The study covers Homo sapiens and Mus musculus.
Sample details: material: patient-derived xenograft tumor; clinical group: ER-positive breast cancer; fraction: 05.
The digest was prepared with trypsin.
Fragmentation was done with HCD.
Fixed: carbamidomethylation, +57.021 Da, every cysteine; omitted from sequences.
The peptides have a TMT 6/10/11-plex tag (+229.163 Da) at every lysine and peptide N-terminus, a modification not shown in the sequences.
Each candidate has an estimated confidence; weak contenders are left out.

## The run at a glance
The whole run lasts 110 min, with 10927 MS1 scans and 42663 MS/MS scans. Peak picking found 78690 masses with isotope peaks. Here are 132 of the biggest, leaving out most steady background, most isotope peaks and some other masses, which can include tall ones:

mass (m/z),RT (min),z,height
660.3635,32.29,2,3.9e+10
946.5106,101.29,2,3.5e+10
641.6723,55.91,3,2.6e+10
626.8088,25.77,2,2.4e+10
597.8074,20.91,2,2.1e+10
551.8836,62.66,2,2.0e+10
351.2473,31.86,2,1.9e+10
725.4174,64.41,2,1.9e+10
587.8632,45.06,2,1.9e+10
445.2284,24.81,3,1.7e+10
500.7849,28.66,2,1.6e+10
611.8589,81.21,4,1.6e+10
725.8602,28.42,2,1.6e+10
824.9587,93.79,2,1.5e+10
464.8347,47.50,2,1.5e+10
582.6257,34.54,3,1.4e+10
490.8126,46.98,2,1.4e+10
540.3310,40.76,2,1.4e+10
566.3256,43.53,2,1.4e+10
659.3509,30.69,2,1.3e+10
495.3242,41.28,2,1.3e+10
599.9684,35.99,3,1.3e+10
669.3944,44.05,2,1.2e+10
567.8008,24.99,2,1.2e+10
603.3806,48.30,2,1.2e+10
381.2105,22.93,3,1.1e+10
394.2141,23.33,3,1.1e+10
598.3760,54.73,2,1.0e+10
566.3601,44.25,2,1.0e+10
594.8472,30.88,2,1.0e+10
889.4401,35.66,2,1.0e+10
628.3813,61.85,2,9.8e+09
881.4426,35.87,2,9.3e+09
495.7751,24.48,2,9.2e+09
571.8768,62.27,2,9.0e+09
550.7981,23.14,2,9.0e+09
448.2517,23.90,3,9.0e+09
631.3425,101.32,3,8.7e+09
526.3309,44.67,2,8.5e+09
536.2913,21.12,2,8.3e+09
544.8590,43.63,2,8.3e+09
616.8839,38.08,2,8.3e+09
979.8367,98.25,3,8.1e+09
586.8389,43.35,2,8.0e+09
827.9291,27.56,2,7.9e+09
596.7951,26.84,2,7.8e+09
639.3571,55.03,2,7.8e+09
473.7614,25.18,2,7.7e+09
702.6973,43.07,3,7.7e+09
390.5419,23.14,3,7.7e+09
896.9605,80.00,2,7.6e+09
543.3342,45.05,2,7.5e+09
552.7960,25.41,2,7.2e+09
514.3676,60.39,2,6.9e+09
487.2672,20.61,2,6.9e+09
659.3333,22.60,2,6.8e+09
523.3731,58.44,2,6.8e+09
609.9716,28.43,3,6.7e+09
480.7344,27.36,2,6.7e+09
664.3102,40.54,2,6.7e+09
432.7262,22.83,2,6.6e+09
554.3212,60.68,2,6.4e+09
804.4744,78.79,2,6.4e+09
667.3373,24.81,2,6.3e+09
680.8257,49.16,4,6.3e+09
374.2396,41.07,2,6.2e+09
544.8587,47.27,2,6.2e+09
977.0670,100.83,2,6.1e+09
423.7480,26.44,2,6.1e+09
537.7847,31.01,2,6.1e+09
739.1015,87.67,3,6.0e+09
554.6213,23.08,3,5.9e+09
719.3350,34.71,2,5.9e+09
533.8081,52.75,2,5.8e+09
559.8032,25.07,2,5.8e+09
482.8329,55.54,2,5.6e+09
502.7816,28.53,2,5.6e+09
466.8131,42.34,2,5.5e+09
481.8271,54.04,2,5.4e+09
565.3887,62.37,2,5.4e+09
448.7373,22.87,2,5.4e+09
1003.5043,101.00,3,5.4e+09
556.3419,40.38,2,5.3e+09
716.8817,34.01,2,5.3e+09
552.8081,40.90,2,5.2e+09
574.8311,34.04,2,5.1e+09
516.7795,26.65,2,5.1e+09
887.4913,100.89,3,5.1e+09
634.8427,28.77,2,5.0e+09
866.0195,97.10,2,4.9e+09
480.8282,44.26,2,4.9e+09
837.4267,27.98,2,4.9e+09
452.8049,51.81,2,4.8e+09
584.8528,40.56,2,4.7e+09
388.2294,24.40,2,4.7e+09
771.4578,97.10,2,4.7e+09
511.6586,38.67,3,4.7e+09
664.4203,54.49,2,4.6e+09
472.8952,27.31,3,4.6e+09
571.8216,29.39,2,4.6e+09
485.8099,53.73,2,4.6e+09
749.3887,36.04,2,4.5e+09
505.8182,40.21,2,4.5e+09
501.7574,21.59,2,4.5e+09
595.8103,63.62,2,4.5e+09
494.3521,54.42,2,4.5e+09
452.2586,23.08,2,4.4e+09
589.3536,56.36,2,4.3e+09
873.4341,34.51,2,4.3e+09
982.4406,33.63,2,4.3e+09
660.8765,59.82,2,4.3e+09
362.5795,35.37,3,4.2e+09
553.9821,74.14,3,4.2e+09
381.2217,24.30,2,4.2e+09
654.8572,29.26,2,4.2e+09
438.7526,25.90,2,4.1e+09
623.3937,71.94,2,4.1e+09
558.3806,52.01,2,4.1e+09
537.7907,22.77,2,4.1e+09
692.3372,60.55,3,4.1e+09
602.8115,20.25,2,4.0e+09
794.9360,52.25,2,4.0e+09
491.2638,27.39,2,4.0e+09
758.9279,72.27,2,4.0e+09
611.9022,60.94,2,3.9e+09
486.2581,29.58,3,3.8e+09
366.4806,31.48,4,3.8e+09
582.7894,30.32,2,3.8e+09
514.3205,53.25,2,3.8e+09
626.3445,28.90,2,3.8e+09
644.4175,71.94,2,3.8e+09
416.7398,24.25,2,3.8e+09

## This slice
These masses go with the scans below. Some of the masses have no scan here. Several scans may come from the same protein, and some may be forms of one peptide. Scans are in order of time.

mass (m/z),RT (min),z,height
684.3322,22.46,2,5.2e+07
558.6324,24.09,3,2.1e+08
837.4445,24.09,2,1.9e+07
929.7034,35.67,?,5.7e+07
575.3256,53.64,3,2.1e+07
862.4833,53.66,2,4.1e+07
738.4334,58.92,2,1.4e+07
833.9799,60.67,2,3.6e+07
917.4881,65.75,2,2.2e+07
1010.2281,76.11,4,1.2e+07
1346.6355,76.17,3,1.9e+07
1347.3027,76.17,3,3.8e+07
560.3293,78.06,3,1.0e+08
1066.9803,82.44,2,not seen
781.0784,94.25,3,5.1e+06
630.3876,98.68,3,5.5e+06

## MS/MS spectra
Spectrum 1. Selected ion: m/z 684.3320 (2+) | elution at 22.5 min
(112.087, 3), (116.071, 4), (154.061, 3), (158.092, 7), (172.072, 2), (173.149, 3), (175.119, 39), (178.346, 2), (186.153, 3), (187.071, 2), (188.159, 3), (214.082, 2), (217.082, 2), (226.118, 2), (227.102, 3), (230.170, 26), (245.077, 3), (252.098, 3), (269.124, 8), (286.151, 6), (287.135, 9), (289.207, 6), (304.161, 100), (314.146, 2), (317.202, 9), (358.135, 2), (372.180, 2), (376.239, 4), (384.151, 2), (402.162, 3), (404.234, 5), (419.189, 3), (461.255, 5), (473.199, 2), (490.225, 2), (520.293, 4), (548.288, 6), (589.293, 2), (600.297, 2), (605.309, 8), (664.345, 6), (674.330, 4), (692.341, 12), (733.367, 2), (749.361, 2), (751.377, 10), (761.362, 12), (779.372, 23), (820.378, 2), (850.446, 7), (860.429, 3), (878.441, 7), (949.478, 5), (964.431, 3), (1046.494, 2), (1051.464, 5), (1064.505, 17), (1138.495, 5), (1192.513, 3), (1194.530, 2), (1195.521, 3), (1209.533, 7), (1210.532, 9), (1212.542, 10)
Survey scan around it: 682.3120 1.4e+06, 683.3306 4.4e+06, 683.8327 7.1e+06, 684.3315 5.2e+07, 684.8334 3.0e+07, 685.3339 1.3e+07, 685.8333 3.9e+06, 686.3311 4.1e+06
Proposed peptide: SSGSGSSVADER 0.99
From: GRB2-associated-binding protein 1 (GAB1, Q13480)
Matched peaks: 112.087 is imm. R-NH3 | 158.092 is y1-NH3 | 175.119 is y1 | 187.071 is internal AD | 217.082 is internal DE-CO | 230.170 is whole tag | 245.077 is internal DE | 286.151 is y2-H2O | 287.135 is y2-NH3 | 289.207 is a1 | 304.161 is y2 | 317.202 is b1 | 376.239 is a2 | 402.162 is y3-NH3 | 404.234 is b2 | 419.189 is y3 | 461.255 is b3 | 473.199 is y4-NH3 | 490.225 is y4 | 520.293 is a4 | 548.288 is b4 | 589.293 is y5 | 605.309 is b5 | 664.345 is a6 | 674.330 is b6-H2O | 692.341 is b6 | 751.377 is a7 | 761.362 is b7-H2O | 779.372 is b7 | 820.378 is y8 | 850.446 is a8 | 860.429 is b8-H2O | 878.441 is b8 | 949.478 is b9 | 964.431 is y10 | 1046.494 is b10-H2O | 1051.464 is y11 | 1064.505 is b10

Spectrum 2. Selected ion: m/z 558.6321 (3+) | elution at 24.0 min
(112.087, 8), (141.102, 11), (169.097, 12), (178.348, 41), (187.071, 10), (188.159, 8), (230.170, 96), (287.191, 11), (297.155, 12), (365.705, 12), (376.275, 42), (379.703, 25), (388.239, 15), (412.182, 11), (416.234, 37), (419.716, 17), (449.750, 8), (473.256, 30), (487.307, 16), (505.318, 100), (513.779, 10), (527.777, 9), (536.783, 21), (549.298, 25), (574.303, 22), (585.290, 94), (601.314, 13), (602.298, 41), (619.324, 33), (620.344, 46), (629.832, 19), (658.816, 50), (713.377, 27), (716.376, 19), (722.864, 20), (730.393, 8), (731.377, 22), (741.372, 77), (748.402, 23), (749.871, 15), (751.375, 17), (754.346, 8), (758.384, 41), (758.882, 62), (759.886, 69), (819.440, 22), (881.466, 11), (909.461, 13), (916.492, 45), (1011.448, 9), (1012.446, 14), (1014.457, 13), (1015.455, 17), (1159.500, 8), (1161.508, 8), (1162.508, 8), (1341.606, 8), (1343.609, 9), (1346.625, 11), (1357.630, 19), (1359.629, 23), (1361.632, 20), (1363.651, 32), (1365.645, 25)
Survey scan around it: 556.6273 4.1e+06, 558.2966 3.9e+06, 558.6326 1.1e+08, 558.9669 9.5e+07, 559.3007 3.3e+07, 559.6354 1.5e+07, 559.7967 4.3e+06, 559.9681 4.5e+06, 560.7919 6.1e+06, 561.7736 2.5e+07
Proposed peptide: GEGERPAQN(+0.98)EK 0.99
From: Heterogeneous nuclear ribonucleoprotein M (HNRNPM, P52272)
Matched peaks: 112.087 is imm. R-NH3 | 141.102 is internal PA-CO | 169.097 is internal PA | 187.071 is internal EG | 230.170 is whole tag | 287.191 is b1 | 297.155 is internal PAQ | 376.275 is y1 | 379.703 is b5++ | 388.239 is a2 | 412.182 is internal PAQN(+0.98) | 416.234 is b2 | 419.716 is b6-NH3++ | 473.256 is b3 | 487.307 is y2-H2O | 505.318 is y2 | 527.777 is b8++ | 574.303 is a4 | 585.290 is b9++ | 602.298 is b4 | 620.344 is y3 | 629.832 is y9++ | 730.393 is y4-H2O | 731.377 is y4-NH3 | 741.372 is b5-NH3 | 748.402 is y4 | 819.440 is y5 | 909.461 is b7-NH3 | 916.492 is y6

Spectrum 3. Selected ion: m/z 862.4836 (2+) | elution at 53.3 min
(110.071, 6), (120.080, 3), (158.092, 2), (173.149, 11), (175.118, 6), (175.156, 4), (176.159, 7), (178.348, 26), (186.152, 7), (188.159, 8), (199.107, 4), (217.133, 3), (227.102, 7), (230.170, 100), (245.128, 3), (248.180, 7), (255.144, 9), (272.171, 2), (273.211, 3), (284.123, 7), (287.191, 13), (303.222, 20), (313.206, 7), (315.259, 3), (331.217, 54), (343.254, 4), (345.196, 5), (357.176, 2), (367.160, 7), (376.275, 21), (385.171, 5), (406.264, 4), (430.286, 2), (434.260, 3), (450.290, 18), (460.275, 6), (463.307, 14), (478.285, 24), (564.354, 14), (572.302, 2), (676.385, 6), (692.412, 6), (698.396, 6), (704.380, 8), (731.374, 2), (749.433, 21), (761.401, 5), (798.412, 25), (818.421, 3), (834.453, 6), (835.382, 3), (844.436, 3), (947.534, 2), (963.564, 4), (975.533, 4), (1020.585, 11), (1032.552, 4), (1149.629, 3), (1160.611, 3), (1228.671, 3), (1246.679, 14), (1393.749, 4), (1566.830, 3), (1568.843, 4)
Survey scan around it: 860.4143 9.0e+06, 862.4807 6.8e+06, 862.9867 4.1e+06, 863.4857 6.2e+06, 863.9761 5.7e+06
Proposed peptide: TFPEGTLGQTSK 0.99
From: GRB2-associated-binding protein 1 (GAB1, Q13480)
Matched peaks: 120.080 is imm. F | 199.107 is internal PE-CO | 217.133 is internal FP-CO | 227.102 is internal PE | 230.170 is whole tag | 245.128 is internal FP | 284.123 is internal PEG | 303.222 is a1 | 331.217 is b1 | 376.275 is y1 | 385.171 is internal PEGT | 450.290 is a2 | 460.275 is b2-H2O | 463.307 is y2 | 478.285 is b2 | 564.354 is y3 | 676.385 is a4 | 692.412 is y4 | 704.380 is b4 | 749.433 is y5 | 761.401 is b5 | 844.436 is b6-H2O | 947.534 is a7 | 963.564 is y7 | 975.533 is b7 | 1020.585 is y8 | 1032.552 is b8 | 1149.629 is y9 | 1160.611 is b9 | 1228.671 is y10-H2O | 1246.679 is y10 | 1393.749 is y11

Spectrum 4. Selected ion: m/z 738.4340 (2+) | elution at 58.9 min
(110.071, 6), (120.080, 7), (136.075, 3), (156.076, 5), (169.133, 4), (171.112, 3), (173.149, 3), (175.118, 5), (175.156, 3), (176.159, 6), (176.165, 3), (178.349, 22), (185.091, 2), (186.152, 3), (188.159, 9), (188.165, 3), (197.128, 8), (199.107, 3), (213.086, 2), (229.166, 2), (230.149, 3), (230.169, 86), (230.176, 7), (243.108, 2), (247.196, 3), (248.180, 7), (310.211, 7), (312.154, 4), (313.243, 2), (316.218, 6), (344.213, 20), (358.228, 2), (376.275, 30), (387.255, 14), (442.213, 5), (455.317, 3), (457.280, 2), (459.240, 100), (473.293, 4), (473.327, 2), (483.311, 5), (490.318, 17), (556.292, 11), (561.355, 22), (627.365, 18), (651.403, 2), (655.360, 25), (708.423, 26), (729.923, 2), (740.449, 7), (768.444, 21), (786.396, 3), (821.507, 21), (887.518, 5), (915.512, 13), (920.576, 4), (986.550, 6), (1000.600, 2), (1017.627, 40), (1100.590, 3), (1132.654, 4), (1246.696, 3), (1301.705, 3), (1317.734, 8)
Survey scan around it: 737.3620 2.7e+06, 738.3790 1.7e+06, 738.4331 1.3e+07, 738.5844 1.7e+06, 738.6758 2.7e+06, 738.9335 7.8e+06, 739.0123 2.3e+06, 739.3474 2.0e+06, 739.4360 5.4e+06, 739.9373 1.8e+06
Proposed peptide: NDPVLFANK 0.99
From: Lysophosphatidylcholine acyltransferase 2 (LPCAT2, Q7L5N7)
Matched peaks: 120.080 is imm. F | 169.133 is internal PV-CO | 185.091 is internal DP-CO | 197.128 is internal PV | 213.086 is internal DP | 230.169 is whole tag | 310.211 is internal PVL | 312.154 is internal DPV | 316.218 is a1 | 344.213 is b1 | 376.275 is y1 | 442.213 is b2-NH3 | 457.280 is internal PVLF | 459.240 is b2 | 473.293 is y2-NH3 | 490.318 is y2 | 556.292 is b3 | 561.355 is y3 | 627.365 is a4 | 655.360 is b4 | 708.423 is y4 | 729.923 is prec-NH3++ | 740.449 is a5 | 768.444 is b5 | 821.507 is y5 | 887.518 is a6 | 915.512 is b6 | 920.576 is y6 | 986.550 is b7 | 1000.600 is y7-NH3 | 1017.627 is y7 | 1100.590 is b8 | 1132.654 is y8

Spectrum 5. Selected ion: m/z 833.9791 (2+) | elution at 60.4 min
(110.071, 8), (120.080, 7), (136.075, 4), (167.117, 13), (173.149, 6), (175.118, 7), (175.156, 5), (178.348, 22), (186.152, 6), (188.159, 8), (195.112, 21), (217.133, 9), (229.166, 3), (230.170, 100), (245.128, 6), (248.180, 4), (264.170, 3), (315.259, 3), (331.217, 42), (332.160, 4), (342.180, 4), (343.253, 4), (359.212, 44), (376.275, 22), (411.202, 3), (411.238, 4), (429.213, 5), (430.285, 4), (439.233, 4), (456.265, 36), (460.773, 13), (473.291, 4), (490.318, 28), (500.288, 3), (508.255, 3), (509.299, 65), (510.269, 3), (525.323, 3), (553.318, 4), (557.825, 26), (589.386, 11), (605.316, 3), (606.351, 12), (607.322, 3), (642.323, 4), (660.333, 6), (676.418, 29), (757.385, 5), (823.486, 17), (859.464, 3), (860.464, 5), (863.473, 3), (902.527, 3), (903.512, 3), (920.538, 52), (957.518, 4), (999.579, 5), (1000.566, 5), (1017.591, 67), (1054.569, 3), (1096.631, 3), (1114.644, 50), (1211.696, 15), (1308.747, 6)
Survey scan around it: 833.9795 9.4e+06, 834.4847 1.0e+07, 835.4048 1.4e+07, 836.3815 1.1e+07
Proposed peptide: EPPPPPFSVNK 0.99
From: Inositol polyphosphate 5-phosphatase OCRL (OCRL, Q01968)
Matched peaks: 120.080 is imm. F | 167.117 is internal PP-CO | 195.112 is internal PP | 217.133 is internal PF-CO | 230.170 is whole tag | 245.128 is internal PF | 331.217 is a1 | 332.160 is internal PFS | 342.180 is internal PPF | 359.212 is b1 | 376.275 is y1 | 429.213 is internal PPFS | 439.233 is internal PPPF | 456.265 is b2 | 460.773 is y6++ | 473.291 is y2-NH3 | 490.318 is y2 | 509.299 is y7++ | 525.323 is a3 | 553.318 is b3 | 557.825 is y8++ | 589.386 is y3 | 606.351 is y9++ | 642.323 is internal PPFSVN | 676.418 is y4 | 823.486 is y5 | 902.527 is y6-H2O | 903.512 is y6-NH3 | 920.538 is y6 | 999.579 is y7-H2O | 1000.566 is y7-NH3 | 1017.591 is y7 | 1096.631 is y8-H2O | 1114.644 is y8 | 1211.696 is y9 | 1308.747 is y10

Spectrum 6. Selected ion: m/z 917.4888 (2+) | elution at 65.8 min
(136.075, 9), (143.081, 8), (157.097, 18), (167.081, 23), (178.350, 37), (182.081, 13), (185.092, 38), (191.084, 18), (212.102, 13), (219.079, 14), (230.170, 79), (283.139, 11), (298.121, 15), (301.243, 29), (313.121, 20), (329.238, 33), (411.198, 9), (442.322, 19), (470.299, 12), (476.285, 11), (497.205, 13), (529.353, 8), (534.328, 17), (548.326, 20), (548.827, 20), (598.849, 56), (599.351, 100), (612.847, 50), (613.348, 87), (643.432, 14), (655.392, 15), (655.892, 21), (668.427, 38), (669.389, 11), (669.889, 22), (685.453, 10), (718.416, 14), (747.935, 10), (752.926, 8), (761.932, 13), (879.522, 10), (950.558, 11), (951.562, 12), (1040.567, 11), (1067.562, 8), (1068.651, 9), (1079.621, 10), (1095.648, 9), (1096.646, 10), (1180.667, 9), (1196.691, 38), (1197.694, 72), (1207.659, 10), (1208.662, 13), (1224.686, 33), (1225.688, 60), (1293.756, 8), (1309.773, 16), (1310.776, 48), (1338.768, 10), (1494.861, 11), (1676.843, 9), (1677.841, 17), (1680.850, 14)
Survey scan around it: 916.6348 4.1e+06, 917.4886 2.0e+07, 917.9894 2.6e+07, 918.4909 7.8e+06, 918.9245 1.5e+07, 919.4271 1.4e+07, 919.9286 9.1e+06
Proposed peptide: VLSRPNAQELPSMY 0.99
From: Prohibitin-2 (PHB2, Q99623)
Matched peaks: 136.075 is imm. Y | 182.081 is y1 | 230.170 is whole tag | 283.139 is internal PNA | 301.243 is a1 | 313.121 is y2 | 329.238 is b1 | 411.198 is internal PNAQ | 442.322 is b2 | 497.205 is y4 | 529.353 is b3 | 548.326 is b8++ | 548.827 is b8++ isotope | 612.847 is b9++ | 668.427 is b4-NH3 | 669.389 is b10++ | 685.453 is b4 | 879.522 is b6-NH3 | 950.558 is b7-NH3 | 951.562 is b7-NH3 isotope | 1095.648 is b8 | 1096.646 is b8 isotope | 1196.691 is a9 | 1207.659 is b9-NH3 | 1208.662 is b9-NH3 isotope | 1224.686 is b9

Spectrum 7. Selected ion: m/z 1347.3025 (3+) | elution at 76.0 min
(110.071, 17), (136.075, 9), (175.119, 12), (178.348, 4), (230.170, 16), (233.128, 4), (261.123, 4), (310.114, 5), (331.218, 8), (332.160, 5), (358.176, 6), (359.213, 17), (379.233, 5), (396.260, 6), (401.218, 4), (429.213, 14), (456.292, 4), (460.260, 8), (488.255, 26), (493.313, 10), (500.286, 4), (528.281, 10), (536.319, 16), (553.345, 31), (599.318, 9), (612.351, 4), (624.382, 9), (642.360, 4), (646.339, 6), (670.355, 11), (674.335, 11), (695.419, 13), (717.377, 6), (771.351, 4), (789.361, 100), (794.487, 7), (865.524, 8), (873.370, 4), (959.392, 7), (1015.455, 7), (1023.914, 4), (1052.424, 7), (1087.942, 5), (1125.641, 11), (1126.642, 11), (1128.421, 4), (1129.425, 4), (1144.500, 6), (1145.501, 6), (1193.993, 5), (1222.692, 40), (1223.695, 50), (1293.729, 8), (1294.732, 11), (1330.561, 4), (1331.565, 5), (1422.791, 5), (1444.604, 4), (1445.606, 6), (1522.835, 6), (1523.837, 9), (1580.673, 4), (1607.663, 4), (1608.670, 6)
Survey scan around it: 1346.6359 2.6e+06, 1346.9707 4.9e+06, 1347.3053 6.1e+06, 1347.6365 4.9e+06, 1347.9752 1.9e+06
Proposed peptide: EEWDPEEGEGGYHGDEGAAGTITQAPPYAVAAPPLAR picked at isotope +2 0.95
From: Cdc42 effector protein 4 (CDC42EP4, Q9H3Q1)
Matched peaks: 110.071 is imm. H | 136.075 is imm. Y | 175.119 is y1 | 230.170 is whole tag | 233.128 is internal PY-CO | 261.123 is internal PY | 310.114 is internal HGD | 331.218 is a1 | 332.160 is internal PYA | 358.176 is internal PPY | 359.213 is b1 | 379.233 is internal APPL | 429.213 is internal APPY | 456.292 is y4 | 460.260 is a2 | 488.255 is b2 | 528.281 is internal PPYAV | 536.319 is y5-NH3 | 553.345 is y5 | 599.318 is internal PPYAVA | 624.382 is y6 | 646.339 is a3 | 674.335 is b3 | 695.419 is y7 | 771.351 is b4-H2O | 789.361 is b4 | 794.487 is y8 | 865.524 is y9 | 1015.455 is b6 | 1125.641 is y11 | 1126.642 is y11 isotope | 1144.500 is b7 | 1145.501 is b7 isotope | 1222.692 is y12 | 1223.695 is y12 isotope | 1293.729 is y13 | 1294.732 is y13 isotope | 1330.561 is b9 | 1331.565 is b9 isotope | 1444.604 is b11 | 1445.606 is b11 isotope | 1522.835 is y15 | 1523.837 is y15 isotope | 1607.663 is b12 | 1608.670 is b12 isotope

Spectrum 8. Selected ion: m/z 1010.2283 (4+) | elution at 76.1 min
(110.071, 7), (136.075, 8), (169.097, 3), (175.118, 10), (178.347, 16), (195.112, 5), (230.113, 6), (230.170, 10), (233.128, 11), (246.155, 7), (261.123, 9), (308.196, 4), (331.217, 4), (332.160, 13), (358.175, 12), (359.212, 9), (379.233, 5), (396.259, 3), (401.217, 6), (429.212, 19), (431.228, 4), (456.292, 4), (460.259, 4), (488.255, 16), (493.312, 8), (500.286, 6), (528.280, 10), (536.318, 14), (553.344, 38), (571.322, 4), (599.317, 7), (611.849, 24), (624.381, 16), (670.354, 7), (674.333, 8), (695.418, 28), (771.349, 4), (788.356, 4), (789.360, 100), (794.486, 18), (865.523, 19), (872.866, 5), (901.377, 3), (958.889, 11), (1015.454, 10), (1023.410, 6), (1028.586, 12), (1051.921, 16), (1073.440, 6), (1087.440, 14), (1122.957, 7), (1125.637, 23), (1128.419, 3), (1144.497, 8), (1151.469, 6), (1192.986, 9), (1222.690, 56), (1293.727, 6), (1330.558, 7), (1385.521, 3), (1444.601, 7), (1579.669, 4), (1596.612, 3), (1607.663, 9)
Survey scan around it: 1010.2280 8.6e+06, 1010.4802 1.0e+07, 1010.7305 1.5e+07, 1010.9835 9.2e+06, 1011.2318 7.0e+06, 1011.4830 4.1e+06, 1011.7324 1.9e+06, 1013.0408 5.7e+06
Proposed peptide: EEWDPEEGEGGYHGDEGAAGTITQAPPYAVAAPPLAR 0.99
From: Cdc42 effector protein 4 (CDC42EP4, Q9H3Q1)
Matched peaks: 110.071 is imm. H | 136.075 is imm. Y | 169.097 is internal AP | 175.118 is y1 | 195.112 is internal PP | 230.113 is internal TQ | 230.170 is whole tag | 233.128 is internal PY-CO | 246.155 is y2 | 261.123 is internal PY | 308.196 is internal PPL | 331.217 is a1 | 332.160 is internal PYA | 358.175 is internal PPY | 359.212 is b1 | 379.233 is internal APPL | 429.212 is internal APPY | 431.228 is internal PYAV | 456.292 is y4 | 460.259 is a2 | 488.255 is b2 | 528.280 is internal PPYAV | 536.318 is y5-NH3 | 553.344 is y5 | 599.317 is internal PPYAVA | 611.849 is y12++ | 624.381 is y6 | 674.333 is b3 | 695.418 is y7 | 771.349 is b4-H2O | 789.360 is b4 | 794.486 is y8 | 865.523 is y9 | 872.866 is b13++ | 901.377 is b14++ | 958.889 is b15++ | 1015.454 is b6 | 1023.410 is b16++ | 1028.586 is y10 | 1051.921 is b17++ | 1087.440 is b18++ | 1122.957 is b19++ | 1125.637 is y11 | 1144.497 is b7 | 1151.469 is b20++ | 1192.986 is b21-H2O++ | 1222.690 is y12 | 1293.727 is y13 | 1330.558 is b9 | 1444.601 is b11 | 1579.669 is a12 | 1607.663 is b12

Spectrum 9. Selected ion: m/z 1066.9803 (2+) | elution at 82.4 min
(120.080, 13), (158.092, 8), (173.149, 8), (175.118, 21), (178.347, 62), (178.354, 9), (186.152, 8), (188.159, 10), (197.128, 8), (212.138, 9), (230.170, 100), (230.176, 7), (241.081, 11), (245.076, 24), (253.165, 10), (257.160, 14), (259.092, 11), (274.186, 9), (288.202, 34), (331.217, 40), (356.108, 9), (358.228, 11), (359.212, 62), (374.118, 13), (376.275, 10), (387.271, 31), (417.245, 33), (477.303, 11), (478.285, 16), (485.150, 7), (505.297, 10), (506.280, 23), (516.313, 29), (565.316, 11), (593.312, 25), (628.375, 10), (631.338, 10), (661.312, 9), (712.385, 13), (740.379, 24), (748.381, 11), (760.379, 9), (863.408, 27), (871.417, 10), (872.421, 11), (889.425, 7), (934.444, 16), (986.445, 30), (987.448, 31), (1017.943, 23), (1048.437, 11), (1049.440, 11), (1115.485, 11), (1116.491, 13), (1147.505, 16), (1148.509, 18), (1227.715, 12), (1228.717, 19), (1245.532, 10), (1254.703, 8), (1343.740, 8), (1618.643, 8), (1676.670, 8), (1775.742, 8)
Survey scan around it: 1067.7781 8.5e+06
Proposed peptide: EFSFMDEEEEDEIRV 0.99
From: Cdc42 effector protein 4 (CDC42EP4, Q9H3Q1)
Matched peaks: 120.080 is imm. F | 230.170 is whole tag | 257.160 is y2-NH3 | 274.186 is y2 | 331.217 is a1 | 356.108 is internal DEE-H2O | 359.212 is b1 | 374.118 is internal DEE | 387.271 is y3 | 478.285 is a2 | 506.280 is b2 | 516.313 is y4 | 565.316 is a3 | 593.312 is b3 | 631.338 is y5 | 712.385 is a4 | 740.379 is b4 | 760.379 is y6 | 871.417 is b5 | 889.425 is y7 | 986.445 is b6 | 987.448 is b6 isotope | 1115.485 is b7 | 1116.491 is b7 isotope | 1147.505 is y9 | 1148.509 is y9 isotope

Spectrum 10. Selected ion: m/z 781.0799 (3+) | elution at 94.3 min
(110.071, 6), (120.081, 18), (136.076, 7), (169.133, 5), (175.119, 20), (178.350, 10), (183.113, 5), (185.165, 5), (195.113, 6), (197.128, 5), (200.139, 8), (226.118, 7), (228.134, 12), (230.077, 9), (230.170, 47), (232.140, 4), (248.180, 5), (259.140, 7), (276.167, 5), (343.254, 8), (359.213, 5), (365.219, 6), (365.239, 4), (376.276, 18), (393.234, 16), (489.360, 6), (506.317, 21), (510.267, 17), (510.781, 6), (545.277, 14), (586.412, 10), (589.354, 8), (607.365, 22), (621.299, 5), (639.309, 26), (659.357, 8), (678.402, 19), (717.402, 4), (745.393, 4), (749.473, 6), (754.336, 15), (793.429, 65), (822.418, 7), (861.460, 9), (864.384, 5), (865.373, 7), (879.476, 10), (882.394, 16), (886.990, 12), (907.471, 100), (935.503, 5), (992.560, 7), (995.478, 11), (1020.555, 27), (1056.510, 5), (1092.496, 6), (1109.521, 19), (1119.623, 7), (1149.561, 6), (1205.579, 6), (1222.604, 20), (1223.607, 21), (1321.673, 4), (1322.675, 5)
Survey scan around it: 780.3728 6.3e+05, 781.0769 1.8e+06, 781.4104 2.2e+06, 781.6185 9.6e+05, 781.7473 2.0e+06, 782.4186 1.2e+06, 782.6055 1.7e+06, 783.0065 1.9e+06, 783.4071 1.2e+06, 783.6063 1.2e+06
Proposed peptide: YLTADNLVLNLQDESFTR 0.99
From: Prohibitin-2 (PHB2, Q99623)
Matched peaks: 120.081 is imm. F | 136.076 is imm. Y | 175.119 is y1 | 200.139 is internal NL-CO | 228.134 is internal NL | 230.077 is internal DN | 230.170 is whole tag | 259.140 is y2-NH3 | 276.167 is y2 | 365.239 is a1 | 393.234 is b1 | 506.317 is b2 | 510.267 is y4 | 589.354 is b3-H2O | 607.365 is b3 | 621.299 is y5-H2O | 639.309 is y5 | 678.402 is b4 | 754.336 is y6 | 793.429 is b5 | 864.384 is y7-H2O | 865.373 is y7-NH3 | 879.476 is a6 | 882.394 is y7 | 907.471 is b6 | 992.560 is a7 | 995.478 is y8 | 1020.555 is b7 | 1092.496 is y9-NH3 | 1109.521 is y9 | 1119.623 is b8 | 1205.579 is y10-NH3 | 1222.604 is y10 | 1223.607 is y10 isotope | 1321.673 is y11 | 1322.675 is y11 isotope

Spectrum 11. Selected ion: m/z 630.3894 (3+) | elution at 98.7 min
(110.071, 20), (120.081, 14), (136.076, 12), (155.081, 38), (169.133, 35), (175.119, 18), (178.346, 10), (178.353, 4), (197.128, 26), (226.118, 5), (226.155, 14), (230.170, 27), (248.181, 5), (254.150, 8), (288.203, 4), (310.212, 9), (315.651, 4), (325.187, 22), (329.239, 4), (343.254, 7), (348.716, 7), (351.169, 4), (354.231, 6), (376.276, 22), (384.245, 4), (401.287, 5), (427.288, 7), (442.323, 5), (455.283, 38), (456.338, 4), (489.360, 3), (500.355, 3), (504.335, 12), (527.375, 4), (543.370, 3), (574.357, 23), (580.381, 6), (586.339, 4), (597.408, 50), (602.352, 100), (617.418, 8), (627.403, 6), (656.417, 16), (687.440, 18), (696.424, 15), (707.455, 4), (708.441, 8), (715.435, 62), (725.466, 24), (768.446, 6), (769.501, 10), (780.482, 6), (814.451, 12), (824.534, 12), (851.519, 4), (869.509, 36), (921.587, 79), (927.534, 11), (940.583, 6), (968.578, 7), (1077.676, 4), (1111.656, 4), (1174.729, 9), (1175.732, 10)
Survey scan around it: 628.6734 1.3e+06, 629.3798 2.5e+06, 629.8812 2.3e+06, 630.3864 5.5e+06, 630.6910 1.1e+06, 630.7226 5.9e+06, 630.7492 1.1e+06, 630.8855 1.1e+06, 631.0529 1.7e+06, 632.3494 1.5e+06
Proposed peptide: PGAFIPGVPVQPVLLR 0.99
From: Lysophosphatidylcholine acyltransferase 2 (LPCAT2, Q7L5N7)
Matched peaks: 120.081 is imm. F | 155.081 is internal PG | 169.133 is internal VP-CO | 175.119 is y1 | 197.128 is internal VP | 226.118 is internal QP | 230.170 is whole tag | 254.150 is internal PGV | 288.203 is y2 | 310.212 is internal PVL | 325.187 is internal PVQ | 384.245 is b2 | 401.287 is y3 | 427.288 is a3 | 455.283 is b3 | 500.355 is y4 | 574.357 is a4 | 580.381 is y5-NH3 | 597.408 is y5 | 602.352 is b4 | 687.440 is a5 | 708.441 is y6-NH3 | 715.435 is b5 | 725.466 is y6 | 824.534 is y7 | 869.509 is b7 | 921.587 is y8 | 940.583 is a8 | 968.578 is b8 | 1077.676 is y10 | 1174.729 is y11 | 1175.732 is y11 isotope

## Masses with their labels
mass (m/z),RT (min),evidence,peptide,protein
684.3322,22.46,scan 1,SSGSGSSVADER,GAB1
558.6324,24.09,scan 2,GEGERPAQN(+0.98)EK,HNRNPM
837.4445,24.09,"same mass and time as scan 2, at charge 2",GEGERPAQN(+0.98)EK,HNRNPM
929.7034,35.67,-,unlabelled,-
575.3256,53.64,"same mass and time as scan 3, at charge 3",TFPEGTLGQTSK,GAB1
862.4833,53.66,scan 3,TFPEGTLGQTSK,GAB1
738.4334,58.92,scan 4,NDPVLFANK,LPCAT2
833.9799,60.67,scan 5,EPPPPPFSVNK,OCRL
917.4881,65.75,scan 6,VLSRPNAQELPSMY,PHB2
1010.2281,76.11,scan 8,EEWDPEEGEGGYHGDEGAAGTITQAPPYAVAAPPLAR,CDC42EP4
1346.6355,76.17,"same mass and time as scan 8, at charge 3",EEWDPEEGEGGYHGDEGAAGTITQAPPYAVAAPPLAR,CDC42EP4
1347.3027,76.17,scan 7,EEWDPEEGEGGYHGDEGAAGTITQAPPYAVAAPPLAR picked at isotope +2,CDC42EP4
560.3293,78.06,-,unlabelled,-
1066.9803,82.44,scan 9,EFSFMDEEEEDEIRV,CDC42EP4
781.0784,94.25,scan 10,YLTADNLVLNLQDESFTR,PHB2
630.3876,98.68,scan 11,PGAFIPGVPVQPVLLR,LPCAT2

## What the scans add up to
- Scans 1 and 3: 2 peptides of GRB2-associated-binding protein 1 (GAB1, Q13480). These scans cover residues 322-333 and 645-656 of its 694 residues.
- Scans 4 and 11: 2 peptides of Lysophosphatidylcholine acyltransferase 2 (LPCAT2, Q7L5N7). These scans cover residues 234-249 and 297-305 of its 544 residues.
- Scans 6 and 10: 2 peptides of Prohibitin-2 (PHB2, Q99623). These scans cover residues 108-121 and 272-289 of its 299 residues.
- Scans 7, 8 and 9: 2 peptides of Cdc42 effector protein 4 (CDC42EP4, Q9H3Q1). These scans cover residues 228-264 and 342-356 of its 356 residues.